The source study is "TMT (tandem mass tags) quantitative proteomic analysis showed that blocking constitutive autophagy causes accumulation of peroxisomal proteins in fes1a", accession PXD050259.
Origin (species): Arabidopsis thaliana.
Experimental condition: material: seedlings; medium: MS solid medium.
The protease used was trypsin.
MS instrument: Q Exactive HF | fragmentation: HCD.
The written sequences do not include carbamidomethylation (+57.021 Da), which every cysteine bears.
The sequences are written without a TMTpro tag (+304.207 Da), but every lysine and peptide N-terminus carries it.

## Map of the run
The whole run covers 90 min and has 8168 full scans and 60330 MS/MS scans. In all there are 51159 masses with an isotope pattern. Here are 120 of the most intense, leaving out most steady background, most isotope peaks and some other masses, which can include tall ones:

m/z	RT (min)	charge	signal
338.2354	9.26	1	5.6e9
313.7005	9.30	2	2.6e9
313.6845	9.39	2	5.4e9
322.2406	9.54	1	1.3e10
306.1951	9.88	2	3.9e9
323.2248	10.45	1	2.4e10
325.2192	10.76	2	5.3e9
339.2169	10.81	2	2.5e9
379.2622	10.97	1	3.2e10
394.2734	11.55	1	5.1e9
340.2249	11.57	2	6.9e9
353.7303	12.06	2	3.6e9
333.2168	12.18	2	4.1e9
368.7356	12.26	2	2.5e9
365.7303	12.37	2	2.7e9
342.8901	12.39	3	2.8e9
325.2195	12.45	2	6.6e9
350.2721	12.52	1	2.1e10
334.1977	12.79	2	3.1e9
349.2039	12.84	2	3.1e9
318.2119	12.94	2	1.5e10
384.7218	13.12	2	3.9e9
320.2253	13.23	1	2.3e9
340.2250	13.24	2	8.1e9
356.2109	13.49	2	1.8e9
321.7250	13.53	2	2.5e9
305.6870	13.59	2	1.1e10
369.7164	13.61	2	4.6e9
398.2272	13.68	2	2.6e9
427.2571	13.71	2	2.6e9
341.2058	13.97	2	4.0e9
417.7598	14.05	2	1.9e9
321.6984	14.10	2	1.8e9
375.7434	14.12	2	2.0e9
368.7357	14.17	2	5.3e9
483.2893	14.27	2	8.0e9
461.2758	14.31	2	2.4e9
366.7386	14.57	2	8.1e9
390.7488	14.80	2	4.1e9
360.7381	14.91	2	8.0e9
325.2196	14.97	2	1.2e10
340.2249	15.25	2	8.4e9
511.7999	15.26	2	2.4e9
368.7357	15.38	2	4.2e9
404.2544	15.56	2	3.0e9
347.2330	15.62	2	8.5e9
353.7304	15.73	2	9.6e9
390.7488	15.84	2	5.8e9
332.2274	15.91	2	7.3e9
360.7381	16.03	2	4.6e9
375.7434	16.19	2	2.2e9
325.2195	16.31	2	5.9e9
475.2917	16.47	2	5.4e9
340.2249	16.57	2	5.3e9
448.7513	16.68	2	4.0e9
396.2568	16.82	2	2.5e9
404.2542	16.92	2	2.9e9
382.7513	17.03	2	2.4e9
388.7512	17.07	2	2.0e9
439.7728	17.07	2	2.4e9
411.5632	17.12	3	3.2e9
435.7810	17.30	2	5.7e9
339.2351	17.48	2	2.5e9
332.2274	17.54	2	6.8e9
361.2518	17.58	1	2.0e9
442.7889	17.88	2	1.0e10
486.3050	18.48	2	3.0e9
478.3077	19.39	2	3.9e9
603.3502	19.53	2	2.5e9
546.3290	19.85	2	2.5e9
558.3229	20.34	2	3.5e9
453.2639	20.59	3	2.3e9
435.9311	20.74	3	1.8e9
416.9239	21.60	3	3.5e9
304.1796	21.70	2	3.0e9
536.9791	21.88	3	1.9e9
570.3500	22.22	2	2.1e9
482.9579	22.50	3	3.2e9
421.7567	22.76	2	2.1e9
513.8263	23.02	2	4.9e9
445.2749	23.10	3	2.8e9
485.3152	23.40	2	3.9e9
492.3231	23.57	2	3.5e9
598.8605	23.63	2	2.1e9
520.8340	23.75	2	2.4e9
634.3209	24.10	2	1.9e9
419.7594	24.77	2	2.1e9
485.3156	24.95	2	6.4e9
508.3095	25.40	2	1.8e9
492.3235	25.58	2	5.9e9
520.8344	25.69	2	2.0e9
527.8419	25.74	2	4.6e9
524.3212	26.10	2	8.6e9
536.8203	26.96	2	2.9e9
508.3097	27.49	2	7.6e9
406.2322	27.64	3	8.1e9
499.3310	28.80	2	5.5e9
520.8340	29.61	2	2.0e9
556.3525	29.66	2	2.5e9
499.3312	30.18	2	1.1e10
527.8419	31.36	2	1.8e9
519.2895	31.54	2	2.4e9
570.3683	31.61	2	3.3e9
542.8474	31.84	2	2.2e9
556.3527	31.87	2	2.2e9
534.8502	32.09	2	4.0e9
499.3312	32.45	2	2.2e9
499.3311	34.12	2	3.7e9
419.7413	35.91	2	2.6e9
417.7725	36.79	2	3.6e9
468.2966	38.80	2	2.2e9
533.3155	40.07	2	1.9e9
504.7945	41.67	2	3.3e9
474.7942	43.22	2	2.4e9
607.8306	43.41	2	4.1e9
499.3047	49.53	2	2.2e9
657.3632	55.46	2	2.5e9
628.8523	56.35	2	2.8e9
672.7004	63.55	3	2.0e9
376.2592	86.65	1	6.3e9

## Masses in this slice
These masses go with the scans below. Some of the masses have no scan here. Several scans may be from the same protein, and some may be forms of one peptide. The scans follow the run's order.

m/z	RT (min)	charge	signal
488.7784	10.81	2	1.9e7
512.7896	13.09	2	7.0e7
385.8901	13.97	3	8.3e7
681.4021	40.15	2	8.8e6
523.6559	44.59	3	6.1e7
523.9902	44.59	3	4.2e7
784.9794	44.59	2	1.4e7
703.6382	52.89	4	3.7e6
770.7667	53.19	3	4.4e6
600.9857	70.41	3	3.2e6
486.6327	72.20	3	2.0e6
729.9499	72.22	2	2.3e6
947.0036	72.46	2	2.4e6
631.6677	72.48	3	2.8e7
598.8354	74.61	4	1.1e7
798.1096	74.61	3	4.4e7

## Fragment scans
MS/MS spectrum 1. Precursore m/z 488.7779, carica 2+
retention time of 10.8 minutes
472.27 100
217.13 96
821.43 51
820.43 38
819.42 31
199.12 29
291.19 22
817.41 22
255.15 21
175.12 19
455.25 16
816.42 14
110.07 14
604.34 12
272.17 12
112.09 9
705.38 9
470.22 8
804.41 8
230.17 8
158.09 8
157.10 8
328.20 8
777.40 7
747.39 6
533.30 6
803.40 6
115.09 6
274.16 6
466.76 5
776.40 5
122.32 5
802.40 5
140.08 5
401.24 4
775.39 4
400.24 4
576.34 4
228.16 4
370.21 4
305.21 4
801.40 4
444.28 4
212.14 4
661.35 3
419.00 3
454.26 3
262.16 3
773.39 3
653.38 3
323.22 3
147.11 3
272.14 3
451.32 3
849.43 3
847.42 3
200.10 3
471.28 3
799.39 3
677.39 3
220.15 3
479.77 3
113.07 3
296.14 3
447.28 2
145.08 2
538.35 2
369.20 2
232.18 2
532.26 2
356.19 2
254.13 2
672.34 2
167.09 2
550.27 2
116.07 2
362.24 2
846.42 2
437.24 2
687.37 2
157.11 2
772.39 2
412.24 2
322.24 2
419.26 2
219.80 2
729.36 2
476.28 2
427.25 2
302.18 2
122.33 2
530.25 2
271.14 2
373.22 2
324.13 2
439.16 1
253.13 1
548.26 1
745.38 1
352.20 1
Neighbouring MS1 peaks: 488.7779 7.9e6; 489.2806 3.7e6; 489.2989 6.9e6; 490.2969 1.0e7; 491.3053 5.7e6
Sequence: GGGGATPR
Confidence in the match: 0.90
Protein: Coatomer subunit delta (At5g05010, Q93Y22)
What each peak is: 255.15 y2-NH3 | 175.12 y1 | 604.34 b5 | 272.17 y2 | 112.09 imm(R-NH3) | 705.38 b6 | 158.09 y1-NH3 | 533.30 b4 | 576.34 a5 | 305.21 tag ion | 677.39 a6 | 479.77 precursor-H2O 2+ | 356.19 y3-NH3 | 362.24 b1 | 687.37 b6-H2O | 157.11 y1-H2O | 419.26 b2 | 476.28 b3 | 271.14 y6-NH3 2+ | 373.22 y3

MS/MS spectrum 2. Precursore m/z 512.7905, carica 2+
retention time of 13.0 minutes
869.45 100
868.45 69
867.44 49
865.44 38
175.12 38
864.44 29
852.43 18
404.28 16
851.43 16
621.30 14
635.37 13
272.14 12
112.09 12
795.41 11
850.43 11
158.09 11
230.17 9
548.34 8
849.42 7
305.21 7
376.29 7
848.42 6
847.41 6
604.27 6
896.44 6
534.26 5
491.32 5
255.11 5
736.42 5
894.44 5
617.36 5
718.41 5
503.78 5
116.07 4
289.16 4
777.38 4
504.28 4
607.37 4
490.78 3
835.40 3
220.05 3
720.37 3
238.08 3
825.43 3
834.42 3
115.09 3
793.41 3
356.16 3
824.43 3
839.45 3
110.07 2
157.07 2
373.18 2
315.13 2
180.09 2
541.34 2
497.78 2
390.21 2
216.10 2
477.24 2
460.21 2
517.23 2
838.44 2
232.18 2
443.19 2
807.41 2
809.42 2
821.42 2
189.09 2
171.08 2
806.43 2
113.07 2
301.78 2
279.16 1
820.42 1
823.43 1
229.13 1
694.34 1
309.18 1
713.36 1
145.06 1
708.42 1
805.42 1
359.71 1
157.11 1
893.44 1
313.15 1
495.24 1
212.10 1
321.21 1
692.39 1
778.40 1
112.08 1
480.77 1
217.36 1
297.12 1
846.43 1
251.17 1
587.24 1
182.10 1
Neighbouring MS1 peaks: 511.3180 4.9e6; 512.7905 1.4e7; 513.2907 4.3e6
Sequence: VSGSTNR
Confidence in the match: 0.95
Protein: Copper transporter 2 (COPT2, Q9STG2)
What each peak is: 175.12 y1 | 404.28 b1 | 621.30 y6 | 635.37 b4 | 272.14 y2-NH3 | 112.09 imm(R-NH3) | 158.09 y1-NH3 | 548.34 b3 | 305.21 tag ion | 376.29 a1 | 604.27 y6-NH3 | 534.26 y5 | 491.32 b2 | 736.42 b5 | 617.36 b4-H2O | 718.41 b5-H2O | 503.78 precursor-H2O 2+ | 289.16 y2 | 504.28 precursor-NH3 2+ | 607.37 a4 | 373.18 y3-NH3 | 390.21 y3 | 477.24 y4 | 460.21 y4-NH3 | 517.23 y5-NH3 | 708.42 a5 | 157.11 y1-H2O

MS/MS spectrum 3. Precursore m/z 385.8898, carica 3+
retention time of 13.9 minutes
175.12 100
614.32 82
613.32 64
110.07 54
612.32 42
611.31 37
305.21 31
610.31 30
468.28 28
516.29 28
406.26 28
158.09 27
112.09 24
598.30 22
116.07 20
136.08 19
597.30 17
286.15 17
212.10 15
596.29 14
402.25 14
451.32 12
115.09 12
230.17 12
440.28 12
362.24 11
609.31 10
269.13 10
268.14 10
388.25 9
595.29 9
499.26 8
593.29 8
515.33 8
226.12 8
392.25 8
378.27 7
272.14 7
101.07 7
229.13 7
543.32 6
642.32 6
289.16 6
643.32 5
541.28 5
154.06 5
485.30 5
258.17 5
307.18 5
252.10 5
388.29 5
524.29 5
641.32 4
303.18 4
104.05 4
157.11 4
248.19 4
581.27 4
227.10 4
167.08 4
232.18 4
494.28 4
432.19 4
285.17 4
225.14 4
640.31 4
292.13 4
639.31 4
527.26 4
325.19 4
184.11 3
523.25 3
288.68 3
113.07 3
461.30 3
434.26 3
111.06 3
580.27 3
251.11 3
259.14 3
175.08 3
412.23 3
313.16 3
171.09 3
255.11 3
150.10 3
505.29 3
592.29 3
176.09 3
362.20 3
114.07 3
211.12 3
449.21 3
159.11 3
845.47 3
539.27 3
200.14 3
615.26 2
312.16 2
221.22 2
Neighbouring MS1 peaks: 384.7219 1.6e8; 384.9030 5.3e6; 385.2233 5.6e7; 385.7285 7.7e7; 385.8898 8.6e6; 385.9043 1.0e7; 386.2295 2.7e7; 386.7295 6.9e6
Sequence: THPNINR
Confidence in the match: 0.99
Protein: Coatomer subunit delta (At5g05010, Q93Y22)
What each peak is: 175.12 y1 | 110.07 imm(H) | 305.21 tag ion | 516.29 y4 | 406.26 b1 | 158.09 y1-NH3 | 112.09 imm(R-NH3) | 402.25 y3 | 499.26 y4-NH3 | 515.33 a2 | 378.27 a1 | 272.14 y2-NH3 | 543.32 b2 | 289.16 y2 | 307.18 y5 2+ | 157.11 y1-H2O | 325.19 internal PNI | 434.26 b5 2+

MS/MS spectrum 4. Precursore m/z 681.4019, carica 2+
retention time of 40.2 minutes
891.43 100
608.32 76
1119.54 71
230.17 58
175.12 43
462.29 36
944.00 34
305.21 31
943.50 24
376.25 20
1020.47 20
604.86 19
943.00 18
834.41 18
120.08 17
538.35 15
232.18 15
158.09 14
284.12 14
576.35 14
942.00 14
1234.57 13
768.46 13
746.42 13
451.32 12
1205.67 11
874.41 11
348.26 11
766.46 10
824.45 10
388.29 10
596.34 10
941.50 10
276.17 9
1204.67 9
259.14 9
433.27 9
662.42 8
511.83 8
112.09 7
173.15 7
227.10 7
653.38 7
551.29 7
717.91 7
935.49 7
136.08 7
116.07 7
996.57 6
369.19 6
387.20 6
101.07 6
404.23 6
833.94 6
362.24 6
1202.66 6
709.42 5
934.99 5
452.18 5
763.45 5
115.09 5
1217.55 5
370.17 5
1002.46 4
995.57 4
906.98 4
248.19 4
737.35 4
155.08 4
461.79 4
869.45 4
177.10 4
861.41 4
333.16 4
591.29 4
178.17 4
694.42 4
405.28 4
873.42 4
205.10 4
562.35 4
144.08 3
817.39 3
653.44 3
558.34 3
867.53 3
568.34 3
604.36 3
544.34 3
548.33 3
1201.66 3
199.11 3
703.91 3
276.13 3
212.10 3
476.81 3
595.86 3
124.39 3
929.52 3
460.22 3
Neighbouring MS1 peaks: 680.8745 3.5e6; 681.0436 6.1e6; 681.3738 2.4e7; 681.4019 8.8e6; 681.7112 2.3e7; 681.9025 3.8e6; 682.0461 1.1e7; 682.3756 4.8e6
Sequence: GAYIDSK
Confidence in the match: 0.80
Protein: Small ribosomal subunit protein uS17x (RPS11C, P42733), if the peptide is right
What each peak is: 305.21 tag ion | 538.35 y2 | 451.32 y1 | 766.46 y4 | 824.45 b5 | 596.34 b3 | 433.27 b2 | 653.38 y3 | 136.08 imm(Y) | 362.24 b1 | 709.42 b4 | 405.28 a2 | 568.34 a3

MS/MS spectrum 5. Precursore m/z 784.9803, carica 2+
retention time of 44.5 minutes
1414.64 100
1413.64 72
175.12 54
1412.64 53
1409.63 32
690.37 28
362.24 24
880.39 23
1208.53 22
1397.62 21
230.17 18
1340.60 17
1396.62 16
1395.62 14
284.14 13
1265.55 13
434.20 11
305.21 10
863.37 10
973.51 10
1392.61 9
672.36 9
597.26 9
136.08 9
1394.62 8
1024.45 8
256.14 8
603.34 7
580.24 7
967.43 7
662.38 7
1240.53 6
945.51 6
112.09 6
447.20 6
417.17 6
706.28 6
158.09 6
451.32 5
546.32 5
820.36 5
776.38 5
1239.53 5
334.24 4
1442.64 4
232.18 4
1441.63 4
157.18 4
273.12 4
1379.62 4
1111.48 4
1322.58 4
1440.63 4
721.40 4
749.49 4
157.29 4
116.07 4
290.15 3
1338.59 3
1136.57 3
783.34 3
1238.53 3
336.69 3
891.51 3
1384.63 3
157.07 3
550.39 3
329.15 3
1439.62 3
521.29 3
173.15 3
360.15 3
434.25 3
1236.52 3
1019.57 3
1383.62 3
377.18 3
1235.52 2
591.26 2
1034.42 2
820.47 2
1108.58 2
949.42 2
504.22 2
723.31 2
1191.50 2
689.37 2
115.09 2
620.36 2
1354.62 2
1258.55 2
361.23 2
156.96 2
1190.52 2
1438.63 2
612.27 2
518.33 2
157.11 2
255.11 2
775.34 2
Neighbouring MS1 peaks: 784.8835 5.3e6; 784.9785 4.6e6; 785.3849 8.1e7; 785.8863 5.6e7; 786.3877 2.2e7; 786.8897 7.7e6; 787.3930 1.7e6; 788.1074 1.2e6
Sequence: ESVTVAQVK
Confidence in the match: 0.90
Protein: Coatomer subunit delta (At5g05010, Q93Y22)
What each peak is: 305.21 tag ion | 451.32 y1 | 721.40 b4 | 749.49 y4 | 891.51 b6 | 550.39 y2 | 521.29 b2 | 434.25 b1 | 1019.57 b7 | 820.47 b5 | 620.36 b3
Apparently also in the isolation window: GPSGSPWYGSDR (2+, m/z 785.38): 175.12 y1 | 290.15 y2 | 377.18 y3 | 434.20 y4 | 546.32 b3 | 597.26 y5 | 603.34 b4 | 690.37 b5 | 783.34 y6 | 880.39 y7 | 967.43 y8 | 973.51 b7 | 1024.45 y9 | 1111.48 y10 | 1136.57 b8 | 1208.53 y11

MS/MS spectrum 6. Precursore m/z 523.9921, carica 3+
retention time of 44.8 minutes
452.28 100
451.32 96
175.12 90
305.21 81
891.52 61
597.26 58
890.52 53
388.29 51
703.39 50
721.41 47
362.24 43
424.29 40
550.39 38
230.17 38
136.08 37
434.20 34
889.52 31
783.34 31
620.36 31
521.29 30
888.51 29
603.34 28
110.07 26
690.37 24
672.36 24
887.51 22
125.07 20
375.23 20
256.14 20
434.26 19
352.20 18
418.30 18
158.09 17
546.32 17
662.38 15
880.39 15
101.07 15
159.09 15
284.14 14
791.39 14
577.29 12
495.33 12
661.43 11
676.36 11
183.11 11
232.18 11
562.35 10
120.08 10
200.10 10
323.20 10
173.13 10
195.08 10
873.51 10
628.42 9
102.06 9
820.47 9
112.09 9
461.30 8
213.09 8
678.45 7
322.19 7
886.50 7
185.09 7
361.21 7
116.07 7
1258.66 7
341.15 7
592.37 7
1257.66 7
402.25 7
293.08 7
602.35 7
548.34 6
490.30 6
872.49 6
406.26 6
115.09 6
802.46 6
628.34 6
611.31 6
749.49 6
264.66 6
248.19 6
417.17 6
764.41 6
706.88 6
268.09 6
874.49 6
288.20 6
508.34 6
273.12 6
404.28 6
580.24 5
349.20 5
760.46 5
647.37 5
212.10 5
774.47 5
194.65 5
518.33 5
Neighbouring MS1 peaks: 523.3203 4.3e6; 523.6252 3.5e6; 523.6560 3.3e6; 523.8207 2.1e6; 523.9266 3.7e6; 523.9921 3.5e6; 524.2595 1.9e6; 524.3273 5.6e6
Sequence: ESVTVAQVK at M+1
Confidence in the match: 0.99
Protein: Coatomer subunit delta (At5g05010, Q93Y22)
What each peak is: 451.32 y1 | 305.21 tag ion | 891.52 b6 | 703.39 b4-H2O | 721.41 b4 | 550.39 y2 | 620.36 b3 | 521.29 b2 | 434.26 b1 | 101.07 imm(Q) | 873.51 b6-H2O | 102.06 imm(E) | 820.47 b5 | 678.45 y3 | 592.37 a3 | 602.35 b3-H2O | 406.26 a1 | 802.46 b5-H2O | 749.49 y4

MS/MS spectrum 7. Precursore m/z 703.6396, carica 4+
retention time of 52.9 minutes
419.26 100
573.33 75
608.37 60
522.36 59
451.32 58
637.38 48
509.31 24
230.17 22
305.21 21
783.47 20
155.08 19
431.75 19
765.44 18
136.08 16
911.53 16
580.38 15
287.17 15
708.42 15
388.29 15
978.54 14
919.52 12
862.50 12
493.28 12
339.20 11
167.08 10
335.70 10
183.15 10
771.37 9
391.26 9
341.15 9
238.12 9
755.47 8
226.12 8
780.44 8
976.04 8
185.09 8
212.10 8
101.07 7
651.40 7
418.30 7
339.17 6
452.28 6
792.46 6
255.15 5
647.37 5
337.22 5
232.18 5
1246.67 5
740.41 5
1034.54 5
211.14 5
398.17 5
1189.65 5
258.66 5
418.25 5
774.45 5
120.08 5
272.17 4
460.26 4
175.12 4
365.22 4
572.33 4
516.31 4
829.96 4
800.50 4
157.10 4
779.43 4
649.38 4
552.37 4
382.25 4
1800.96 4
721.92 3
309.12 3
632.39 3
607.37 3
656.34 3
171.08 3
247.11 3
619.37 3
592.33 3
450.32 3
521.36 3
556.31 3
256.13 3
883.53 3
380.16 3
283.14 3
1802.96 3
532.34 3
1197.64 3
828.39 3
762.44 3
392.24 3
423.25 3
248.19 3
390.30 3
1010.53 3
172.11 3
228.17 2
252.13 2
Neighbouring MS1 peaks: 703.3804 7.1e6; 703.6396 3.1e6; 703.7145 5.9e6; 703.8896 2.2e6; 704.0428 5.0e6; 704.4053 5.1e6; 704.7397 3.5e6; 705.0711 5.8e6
Sequence: FGVPSATSTTDKTEEEAK at M+1
Confidence in the match: 0.99
Protein: Protein MODIFIER OF SNC1 11 (MOS11, Q9LZ08)
What each peak is: 608.37 b3 | 522.36 y2 | 451.32 y1 | 509.31 b2 | 305.21 tag ion | 580.38 a3 | 238.12 internal PSA-H2O | 780.44 y4 | 651.40 y3 | 452.28 b1 | 792.46 b5 | 774.45 b5-H2O | 120.08 imm(F) | 829.96 y9 2+ | 779.43 y8 2+ | 649.38 internal TDK | 721.92 y7 2+ | 256.13 internal PSA | 762.44 y4-H2O | 1010.53 y6

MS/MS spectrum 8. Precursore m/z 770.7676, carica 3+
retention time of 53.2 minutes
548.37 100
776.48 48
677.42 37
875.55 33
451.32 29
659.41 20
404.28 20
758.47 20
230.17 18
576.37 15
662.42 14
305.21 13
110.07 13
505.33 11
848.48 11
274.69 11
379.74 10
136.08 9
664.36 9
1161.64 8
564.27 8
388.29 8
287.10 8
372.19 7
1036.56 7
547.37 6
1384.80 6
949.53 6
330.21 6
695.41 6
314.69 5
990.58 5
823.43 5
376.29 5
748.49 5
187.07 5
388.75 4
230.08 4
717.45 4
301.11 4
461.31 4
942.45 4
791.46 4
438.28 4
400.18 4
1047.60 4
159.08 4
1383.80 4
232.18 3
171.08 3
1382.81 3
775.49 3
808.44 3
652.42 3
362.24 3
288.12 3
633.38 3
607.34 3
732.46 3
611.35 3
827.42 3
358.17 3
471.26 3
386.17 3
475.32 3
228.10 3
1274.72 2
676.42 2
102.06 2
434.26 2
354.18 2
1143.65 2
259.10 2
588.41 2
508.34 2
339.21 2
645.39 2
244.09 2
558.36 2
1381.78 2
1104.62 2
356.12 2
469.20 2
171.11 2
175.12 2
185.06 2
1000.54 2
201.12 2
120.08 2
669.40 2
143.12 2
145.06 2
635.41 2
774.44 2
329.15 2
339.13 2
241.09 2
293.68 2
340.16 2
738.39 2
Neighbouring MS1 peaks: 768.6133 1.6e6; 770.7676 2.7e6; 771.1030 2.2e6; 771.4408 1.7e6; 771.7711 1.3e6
Sequence: VTATVVN[Deamidated]GGGLSTGENPK
Confidence in the match: 0.99
Protein: Protein MODIFIER OF SNC1 11 (MOS11, Q9LZ08)
What each peak is: 548.37 y2 | 776.48 b5 | 677.42 b4 | 875.55 b6 | 451.32 y1 | 659.41 b4-H2O | 404.28 b1 | 758.47 b5-H2O | 576.37 b3 | 662.42 y3 | 305.21 tag ion | 505.33 b2 | 848.48 y5 | 274.69 y2 2+ | 1161.64 b10 | 287.10 internal N[Deamidated]GGG | 1036.56 y7 | 949.53 y6 | 990.58 b7 | 376.29 a1 | 748.49 a5 | 187.07 internal GE | 230.08 internal N[Deamidated]GG | 301.11 internal GEN | 791.46 y4 | 1047.60 b8 | 159.08 internal TG | 808.44 y14-H2O 2+ | 288.12 internal TGE | 1274.72 b11 | 102.06 imm(E) | 645.39 y3-NH3 | 244.09 internal EN | 558.36 b3-H2O | 1104.62 b9 | 171.11 internal GL | 201.12 internal TV | 143.12 internal GL-CO | 774.44 y4-NH3 | 329.15 internal VN[Deamidated]GG

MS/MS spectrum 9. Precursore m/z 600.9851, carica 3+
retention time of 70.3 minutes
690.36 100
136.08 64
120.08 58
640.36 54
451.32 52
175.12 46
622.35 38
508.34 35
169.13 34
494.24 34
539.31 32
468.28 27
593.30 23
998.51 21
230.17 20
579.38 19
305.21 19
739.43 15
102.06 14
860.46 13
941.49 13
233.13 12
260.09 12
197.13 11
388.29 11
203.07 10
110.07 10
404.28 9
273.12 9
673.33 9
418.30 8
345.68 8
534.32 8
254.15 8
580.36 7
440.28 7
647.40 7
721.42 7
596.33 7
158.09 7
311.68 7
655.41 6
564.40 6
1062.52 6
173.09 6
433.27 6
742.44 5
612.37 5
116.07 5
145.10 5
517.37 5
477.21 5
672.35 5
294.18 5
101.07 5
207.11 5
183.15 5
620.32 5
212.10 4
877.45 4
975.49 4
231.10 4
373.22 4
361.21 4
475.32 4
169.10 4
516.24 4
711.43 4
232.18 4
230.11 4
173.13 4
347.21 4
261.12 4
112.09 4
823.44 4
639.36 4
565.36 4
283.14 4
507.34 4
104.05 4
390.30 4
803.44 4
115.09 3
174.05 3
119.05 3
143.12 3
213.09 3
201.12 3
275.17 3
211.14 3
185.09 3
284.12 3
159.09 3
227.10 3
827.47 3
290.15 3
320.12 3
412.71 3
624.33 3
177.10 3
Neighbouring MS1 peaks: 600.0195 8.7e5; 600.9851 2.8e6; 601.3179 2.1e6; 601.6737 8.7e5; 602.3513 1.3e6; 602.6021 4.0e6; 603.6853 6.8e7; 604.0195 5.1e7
Sequence: YATVSDGLPVGFDR
Confidence in the match: 0.99
Protein: UDP-glycosyltransferase 86A2 (UGT86A2, Q9ZUV0)
What each peak is: 690.36 y6 | 136.08 imm(Y) | 120.08 imm(F) | 640.36 b3 | 175.12 y1 | 622.35 b3-H2O | 169.13 internal PV-CO | 494.24 y4 | 539.31 b2 | 468.28 b1 | 593.30 y5 | 998.51 b7 | 305.21 tag ion | 739.43 b4 | 860.46 y8 | 941.49 b6 | 260.09 internal SDG | 197.13 internal PV | 203.07 internal SD | 273.12 y2-NH3 | 673.33 y6-NH3 | 345.68 y6 2+ | 254.15 internal PVG | 440.28 a1 | 721.42 b4-H2O | 158.09 y1-NH3 | 1062.52 y10 | 173.09 internal AT | 612.37 a3 | 145.10 internal AT-CO | 477.21 y4-NH3 | 672.35 y6-H2O | 183.15 internal LP-CO | 975.49 y9 | 516.24 internal PVGFD | 711.43 a4 | 173.13 internal TV-CO | 112.09 imm(R-NH3) | 803.44 y7 | 201.12 internal TV | 211.14 internal LP | 290.15 y2 | 320.12 internal GFD

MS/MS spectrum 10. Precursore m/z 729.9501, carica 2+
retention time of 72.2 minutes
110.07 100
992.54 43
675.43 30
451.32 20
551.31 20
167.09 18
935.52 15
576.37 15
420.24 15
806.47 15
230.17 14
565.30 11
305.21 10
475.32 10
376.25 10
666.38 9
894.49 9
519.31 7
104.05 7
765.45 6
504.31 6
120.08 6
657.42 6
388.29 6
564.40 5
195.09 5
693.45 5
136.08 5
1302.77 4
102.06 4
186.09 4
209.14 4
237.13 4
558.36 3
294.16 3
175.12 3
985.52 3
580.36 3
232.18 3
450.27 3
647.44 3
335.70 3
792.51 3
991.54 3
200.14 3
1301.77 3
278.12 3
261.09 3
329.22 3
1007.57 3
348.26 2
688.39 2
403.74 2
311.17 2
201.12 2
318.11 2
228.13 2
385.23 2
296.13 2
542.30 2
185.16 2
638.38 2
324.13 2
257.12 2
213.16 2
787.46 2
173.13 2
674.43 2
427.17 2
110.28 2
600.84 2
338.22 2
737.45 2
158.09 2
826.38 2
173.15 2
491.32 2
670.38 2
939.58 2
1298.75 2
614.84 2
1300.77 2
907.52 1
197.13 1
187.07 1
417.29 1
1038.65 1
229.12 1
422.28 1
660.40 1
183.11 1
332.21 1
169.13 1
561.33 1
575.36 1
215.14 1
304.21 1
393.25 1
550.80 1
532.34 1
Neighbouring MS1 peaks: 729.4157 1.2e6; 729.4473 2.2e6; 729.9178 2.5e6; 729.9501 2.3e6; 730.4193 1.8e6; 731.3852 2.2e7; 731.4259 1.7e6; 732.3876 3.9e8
Sequence: DVFVEIK at M+1
Confidence in the match: 0.99
Protein: FAD synthase (C24_LOCUS21036, A0A5S9Y1A7)
What each peak is: 675.43 y3-H2O | 451.32 y1 | 420.24 b1 | 305.21 tag ion | 666.38 b3 | 894.49 b5 | 519.31 b2 | 765.45 b4 | 120.08 imm(F) | 564.40 y2 | 693.45 y3 | 102.06 imm(E) | 792.51 y4 | 1007.57 b6 | 638.38 a3 | 737.45 a4 | 491.32 a2 | 939.58 y5 | 1038.65 y6

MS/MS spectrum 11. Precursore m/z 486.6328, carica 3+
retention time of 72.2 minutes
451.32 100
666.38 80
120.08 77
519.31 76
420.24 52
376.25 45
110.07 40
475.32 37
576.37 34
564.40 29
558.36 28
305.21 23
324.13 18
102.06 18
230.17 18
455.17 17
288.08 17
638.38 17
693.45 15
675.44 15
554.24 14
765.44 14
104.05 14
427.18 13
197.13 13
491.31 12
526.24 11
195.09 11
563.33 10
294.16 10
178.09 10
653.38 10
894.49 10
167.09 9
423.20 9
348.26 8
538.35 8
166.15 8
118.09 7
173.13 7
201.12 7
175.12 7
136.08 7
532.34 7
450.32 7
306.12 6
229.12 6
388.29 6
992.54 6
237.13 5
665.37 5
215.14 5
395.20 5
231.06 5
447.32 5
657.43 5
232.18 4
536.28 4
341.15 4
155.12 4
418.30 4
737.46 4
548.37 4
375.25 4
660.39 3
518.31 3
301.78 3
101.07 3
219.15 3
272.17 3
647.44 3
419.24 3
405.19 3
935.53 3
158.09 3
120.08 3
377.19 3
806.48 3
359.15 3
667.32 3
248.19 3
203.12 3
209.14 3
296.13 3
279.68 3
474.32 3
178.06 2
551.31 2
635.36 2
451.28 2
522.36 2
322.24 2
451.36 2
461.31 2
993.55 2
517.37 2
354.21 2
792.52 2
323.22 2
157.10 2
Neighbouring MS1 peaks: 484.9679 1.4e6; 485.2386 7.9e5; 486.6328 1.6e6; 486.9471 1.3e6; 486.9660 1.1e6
Sequence: DVFVEIK
Confidence in the match: 0.99
Protein: FAD synthase (C24_LOCUS21036, A0A5S9Y1A7)
What each peak is: 451.32 y1 | 666.38 b3 | 120.08 imm(F) | 519.31 b2 | 420.24 b1 | 564.40 y2 | 305.21 tag ion | 102.06 imm(E) | 638.38 a3 | 693.45 y3 | 675.44 y3-H2O | 765.44 b4 | 491.31 a2 | 894.49 b5 | 201.12 internal VE-CO | 229.12 internal VE

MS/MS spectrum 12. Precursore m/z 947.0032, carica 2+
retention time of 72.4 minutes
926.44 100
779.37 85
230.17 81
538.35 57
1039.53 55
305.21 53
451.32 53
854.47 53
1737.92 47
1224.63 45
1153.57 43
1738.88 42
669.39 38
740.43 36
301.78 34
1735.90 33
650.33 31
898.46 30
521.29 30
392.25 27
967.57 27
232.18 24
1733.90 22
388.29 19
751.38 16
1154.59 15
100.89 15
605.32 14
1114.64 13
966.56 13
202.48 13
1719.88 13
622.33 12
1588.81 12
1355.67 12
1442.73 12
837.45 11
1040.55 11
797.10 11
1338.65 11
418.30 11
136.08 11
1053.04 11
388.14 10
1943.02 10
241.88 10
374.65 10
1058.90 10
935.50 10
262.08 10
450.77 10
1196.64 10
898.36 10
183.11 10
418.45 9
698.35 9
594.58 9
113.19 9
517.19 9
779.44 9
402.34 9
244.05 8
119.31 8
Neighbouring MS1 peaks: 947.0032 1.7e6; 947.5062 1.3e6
Sequence: SEEEFINAMSK
Confidence in the match: 0.99
Protein: Thioredoxin O1, mitochondrial (At2g35010, O64764)
What each peak is: 926.44 b5 | 779.37 b4 | 538.35 y2 | 1039.53 b6 | 305.21 tag ion | 451.32 y1 | 854.47 y5 | 1153.57 b7 | 669.39 y3 | 740.43 y4 | 650.33 b3 | 521.29 b2 | 392.25 b1 | 751.38 y10 2+ | 1114.64 y7 | 622.33 y8 2+ | 837.45 y5-NH3 | 388.14 internal EEE

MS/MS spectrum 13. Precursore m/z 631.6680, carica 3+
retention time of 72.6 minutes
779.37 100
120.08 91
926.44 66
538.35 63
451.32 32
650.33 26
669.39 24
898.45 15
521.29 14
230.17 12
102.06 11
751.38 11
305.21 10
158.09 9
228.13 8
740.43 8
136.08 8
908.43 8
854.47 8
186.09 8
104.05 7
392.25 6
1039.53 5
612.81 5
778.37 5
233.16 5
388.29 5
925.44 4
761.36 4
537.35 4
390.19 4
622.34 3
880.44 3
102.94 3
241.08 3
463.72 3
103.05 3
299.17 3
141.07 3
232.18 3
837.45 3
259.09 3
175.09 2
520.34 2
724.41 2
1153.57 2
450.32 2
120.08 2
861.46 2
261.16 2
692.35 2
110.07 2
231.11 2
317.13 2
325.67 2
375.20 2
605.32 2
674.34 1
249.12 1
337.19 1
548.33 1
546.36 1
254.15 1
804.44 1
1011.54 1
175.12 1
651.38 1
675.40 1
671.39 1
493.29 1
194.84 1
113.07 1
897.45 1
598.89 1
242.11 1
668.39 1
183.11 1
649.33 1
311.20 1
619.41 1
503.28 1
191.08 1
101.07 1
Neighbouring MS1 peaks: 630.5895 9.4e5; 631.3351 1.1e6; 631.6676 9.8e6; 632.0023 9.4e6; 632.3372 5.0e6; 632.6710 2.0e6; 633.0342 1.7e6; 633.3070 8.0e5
Same neutral mass as scan 12, in a different charge state and at about the same time. Recurring here: that scan's b7, y1, y2, y3, y4, y5, y8 2+ and y10 2+.
Sequence: SEEEFINAMSK
Confidence in the match: 0.99
Protein: Thioredoxin O1, mitochondrial (At2g35010, O64764)
What each peak is: 779.37 b4 | 120.08 imm(F) | 926.44 b5 | 538.35 y2 | 451.32 y1 | 650.33 b3 | 669.39 y3 | 898.45 a5 | 521.29 b2 | 102.06 imm(E) | 751.38 y10 2+ | 305.21 tag ion | 158.09 internal NA-CO | 228.13 internal IN | 740.43 y4 | 908.43 b5-H2O | 854.47 y5 | 186.09 internal NA | 104.05 imm(M) | 392.25 b1 | 1039.53 b6 | 233.16 internal FI-CO | 761.36 b4-H2O | 622.34 y8 2+ | 241.08 internal EE-H2O | 299.17 internal INA | 837.45 y5-NH3 | 259.09 internal EE | 520.34 y2-H2O | 1153.57 b7 | 261.16 internal FI | 317.13 internal NAM | 375.20 internal FIN | 651.38 y3-H2O | 493.29 a2 | 503.28 b2-H2O

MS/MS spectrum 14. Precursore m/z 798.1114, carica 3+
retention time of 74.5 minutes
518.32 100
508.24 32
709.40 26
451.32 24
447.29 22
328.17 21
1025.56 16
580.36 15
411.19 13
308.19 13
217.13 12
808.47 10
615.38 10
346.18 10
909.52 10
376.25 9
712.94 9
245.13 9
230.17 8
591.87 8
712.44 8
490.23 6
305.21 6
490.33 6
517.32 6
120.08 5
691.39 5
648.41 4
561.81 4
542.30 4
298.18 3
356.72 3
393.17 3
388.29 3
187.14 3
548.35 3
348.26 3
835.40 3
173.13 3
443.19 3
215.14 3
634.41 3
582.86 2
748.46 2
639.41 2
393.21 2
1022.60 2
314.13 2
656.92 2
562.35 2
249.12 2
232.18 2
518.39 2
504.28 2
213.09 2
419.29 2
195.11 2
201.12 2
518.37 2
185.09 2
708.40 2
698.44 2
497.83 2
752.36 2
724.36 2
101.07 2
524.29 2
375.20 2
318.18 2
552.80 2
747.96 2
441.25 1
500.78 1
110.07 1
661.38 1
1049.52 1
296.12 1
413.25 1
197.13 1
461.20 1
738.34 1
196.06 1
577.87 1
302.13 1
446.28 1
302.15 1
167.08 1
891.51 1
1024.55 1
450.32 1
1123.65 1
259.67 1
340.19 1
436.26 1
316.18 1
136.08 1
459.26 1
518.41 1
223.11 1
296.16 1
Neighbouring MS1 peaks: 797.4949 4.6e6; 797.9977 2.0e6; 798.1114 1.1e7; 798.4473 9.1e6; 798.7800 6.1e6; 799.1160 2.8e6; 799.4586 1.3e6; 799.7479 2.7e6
Sequence: AAAPPPTDPFTLTVEEK
Confidence in the match: 0.99
Protein: Coatomer subunit delta (At5g05010, Q93Y22)
What each peak is: 518.32 b3 | 508.24 internal PPPTD | 709.40 y3 | 451.32 y1 | 447.29 b2 | 328.17 internal PFT-H2O | 1025.56 b8 | 580.36 y2 | 411.19 internal PPTD | 217.13 internal PF-CO | 808.47 y4 | 615.38 b4 | 346.18 internal PFT | 909.52 y5 | 376.25 b1 | 245.13 internal PF | 305.21 tag ion | 490.33 a3 | 120.08 imm(F) | 691.39 y3-H2O | 298.18 internal TLT-H2O | 187.14 internal TL-CO | 348.26 a1 | 173.13 internal TV-CO | 215.14 internal TL | 393.21 internal PPPT | 1022.60 y6 | 314.13 internal PTD | 562.35 y2-H2O | 249.12 internal FT | 213.09 internal DP | 419.29 a2 | 195.11 internal PP | 201.12 internal TV | 185.09 internal DP-CO | 296.12 internal PTD-H2O | 197.13 internal TL-H2O | 461.20 internal TDPF | 891.51 y5-H2O | 1123.65 y7 | 316.18 internal TLT | 459.26 internal PFTL | 296.16 internal PPT

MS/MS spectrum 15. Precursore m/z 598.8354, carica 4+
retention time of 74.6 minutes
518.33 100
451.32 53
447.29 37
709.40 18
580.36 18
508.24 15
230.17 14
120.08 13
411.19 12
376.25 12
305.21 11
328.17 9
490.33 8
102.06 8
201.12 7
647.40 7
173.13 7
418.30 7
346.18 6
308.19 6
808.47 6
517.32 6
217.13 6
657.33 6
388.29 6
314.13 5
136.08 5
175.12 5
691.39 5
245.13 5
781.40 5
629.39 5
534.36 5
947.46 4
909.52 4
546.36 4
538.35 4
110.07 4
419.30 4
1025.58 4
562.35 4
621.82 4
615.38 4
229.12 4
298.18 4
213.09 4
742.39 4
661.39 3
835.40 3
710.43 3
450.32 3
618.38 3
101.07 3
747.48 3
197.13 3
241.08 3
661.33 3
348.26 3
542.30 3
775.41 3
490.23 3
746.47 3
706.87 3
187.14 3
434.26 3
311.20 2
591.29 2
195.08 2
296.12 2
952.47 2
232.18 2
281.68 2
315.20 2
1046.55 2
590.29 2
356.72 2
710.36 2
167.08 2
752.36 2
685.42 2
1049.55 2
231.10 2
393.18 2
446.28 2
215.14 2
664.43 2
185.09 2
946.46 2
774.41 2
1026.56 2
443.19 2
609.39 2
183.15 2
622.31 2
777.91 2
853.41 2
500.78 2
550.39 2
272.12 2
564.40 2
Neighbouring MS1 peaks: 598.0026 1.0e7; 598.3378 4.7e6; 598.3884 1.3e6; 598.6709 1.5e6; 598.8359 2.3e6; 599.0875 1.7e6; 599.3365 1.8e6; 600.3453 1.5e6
Same neutral mass as scan 14, at another charge and at about the same time. Shared peaks include scan 14's b2, b3, b4, y1, y2, y3, y4 and y5.
Sequence: AAAPPPTDPFTLTVEEK
Confidence in the match: 0.99
Protein: Coatomer subunit delta (At5g05010, Q93Y22)
What each peak is: 518.33 b3 | 451.32 y1 | 447.29 b2 | 709.40 y3 | 580.36 y2 | 508.24 internal PPPTD | 120.08 imm(F) | 411.19 internal PPTD | 376.25 b1 | 305.21 tag ion | 328.17 internal PFT-H2O | 490.33 a3 | 102.06 imm(E) | 201.12 internal TV | 173.13 internal TV-CO | 346.18 internal PFT | 808.47 y4 | 217.13 internal PF-CO | 314.13 internal PTD | 691.39 y3-H2O | 245.13 internal PF | 909.52 y5 | 419.30 a2 | 562.35 y2-H2O | 615.38 b4 | 229.12 internal VE | 213.09 internal DP | 197.13 internal TL-H2O | 348.26 a1 | 187.14 internal TL-CO | 296.12 internal PTD-H2O | 281.68 y2-H2O 2+ | 215.14 internal TL | 185.09 internal DP-CO
Apparently also in the isolation window: IQTVVGDLATQGER (3+, m/z 597.67): 175.12 y1 | 546.36 b2 | 590.29 y5 | 647.40 b3 | 661.33 y6 | 746.47 b4 | 774.41 y7 | 946.46 y9

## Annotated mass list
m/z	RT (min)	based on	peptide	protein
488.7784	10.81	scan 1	GGGGATPR	At5g05010
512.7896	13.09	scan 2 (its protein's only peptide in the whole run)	VSGSTNR	COPT2 (rests on one peptide)
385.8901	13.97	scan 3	THPNINR	At5g05010
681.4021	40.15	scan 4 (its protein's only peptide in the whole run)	GAYIDSK (uncertain)	RPS11C, if the peptide is right (rests on one peptide)
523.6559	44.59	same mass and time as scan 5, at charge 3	ESVTVAQVK	At5g05010
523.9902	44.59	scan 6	ESVTVAQVK at M+1	At5g05010
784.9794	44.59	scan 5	ESVTVAQVK	At5g05010
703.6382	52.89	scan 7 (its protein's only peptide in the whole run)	FGVPSATSTTDKTEEEAK at M+1	MOS11 (rests on one peptide)
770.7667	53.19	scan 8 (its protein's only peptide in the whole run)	VTATVVN[Deamidated]GGGLSTGENPK	MOS11 (rests on one peptide)
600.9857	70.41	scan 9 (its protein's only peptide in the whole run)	YATVSDGLPVGFDR	UGT86A2 (rests on one peptide)
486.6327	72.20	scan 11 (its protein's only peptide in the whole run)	DVFVEIK	FAD synthase (A0A5S9Y1A7) (rests on one peptide)
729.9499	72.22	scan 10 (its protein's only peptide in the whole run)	DVFVEIK at M+1	FAD synthase (A0A5S9Y1A7) (rests on one peptide)
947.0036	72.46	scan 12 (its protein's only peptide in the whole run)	SEEEFINAMSK	At2g35010 (rests on one peptide)
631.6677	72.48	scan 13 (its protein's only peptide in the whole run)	SEEEFINAMSK	At2g35010 (rests on one peptide)
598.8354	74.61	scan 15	AAAPPPTDPFTLTVEEK	At5g05010
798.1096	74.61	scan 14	AAAPPPTDPFTLTVEEK	At5g05010

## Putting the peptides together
- Scans 1, 3, 5, 6, 14 and 15: 4 peptides of Coatomer subunit delta (At5g05010, Q93Y22). These scans cover residues 123-131, 276-292, 340-346 and 505-512 of its 527 residues.
- Scans 7 and 8: 2 peptides of Protein MODIFIER OF SNC1 11 (MOS11, Q9LZ08). These scans cover residues 8-25 and 139-156 of its 214 residues.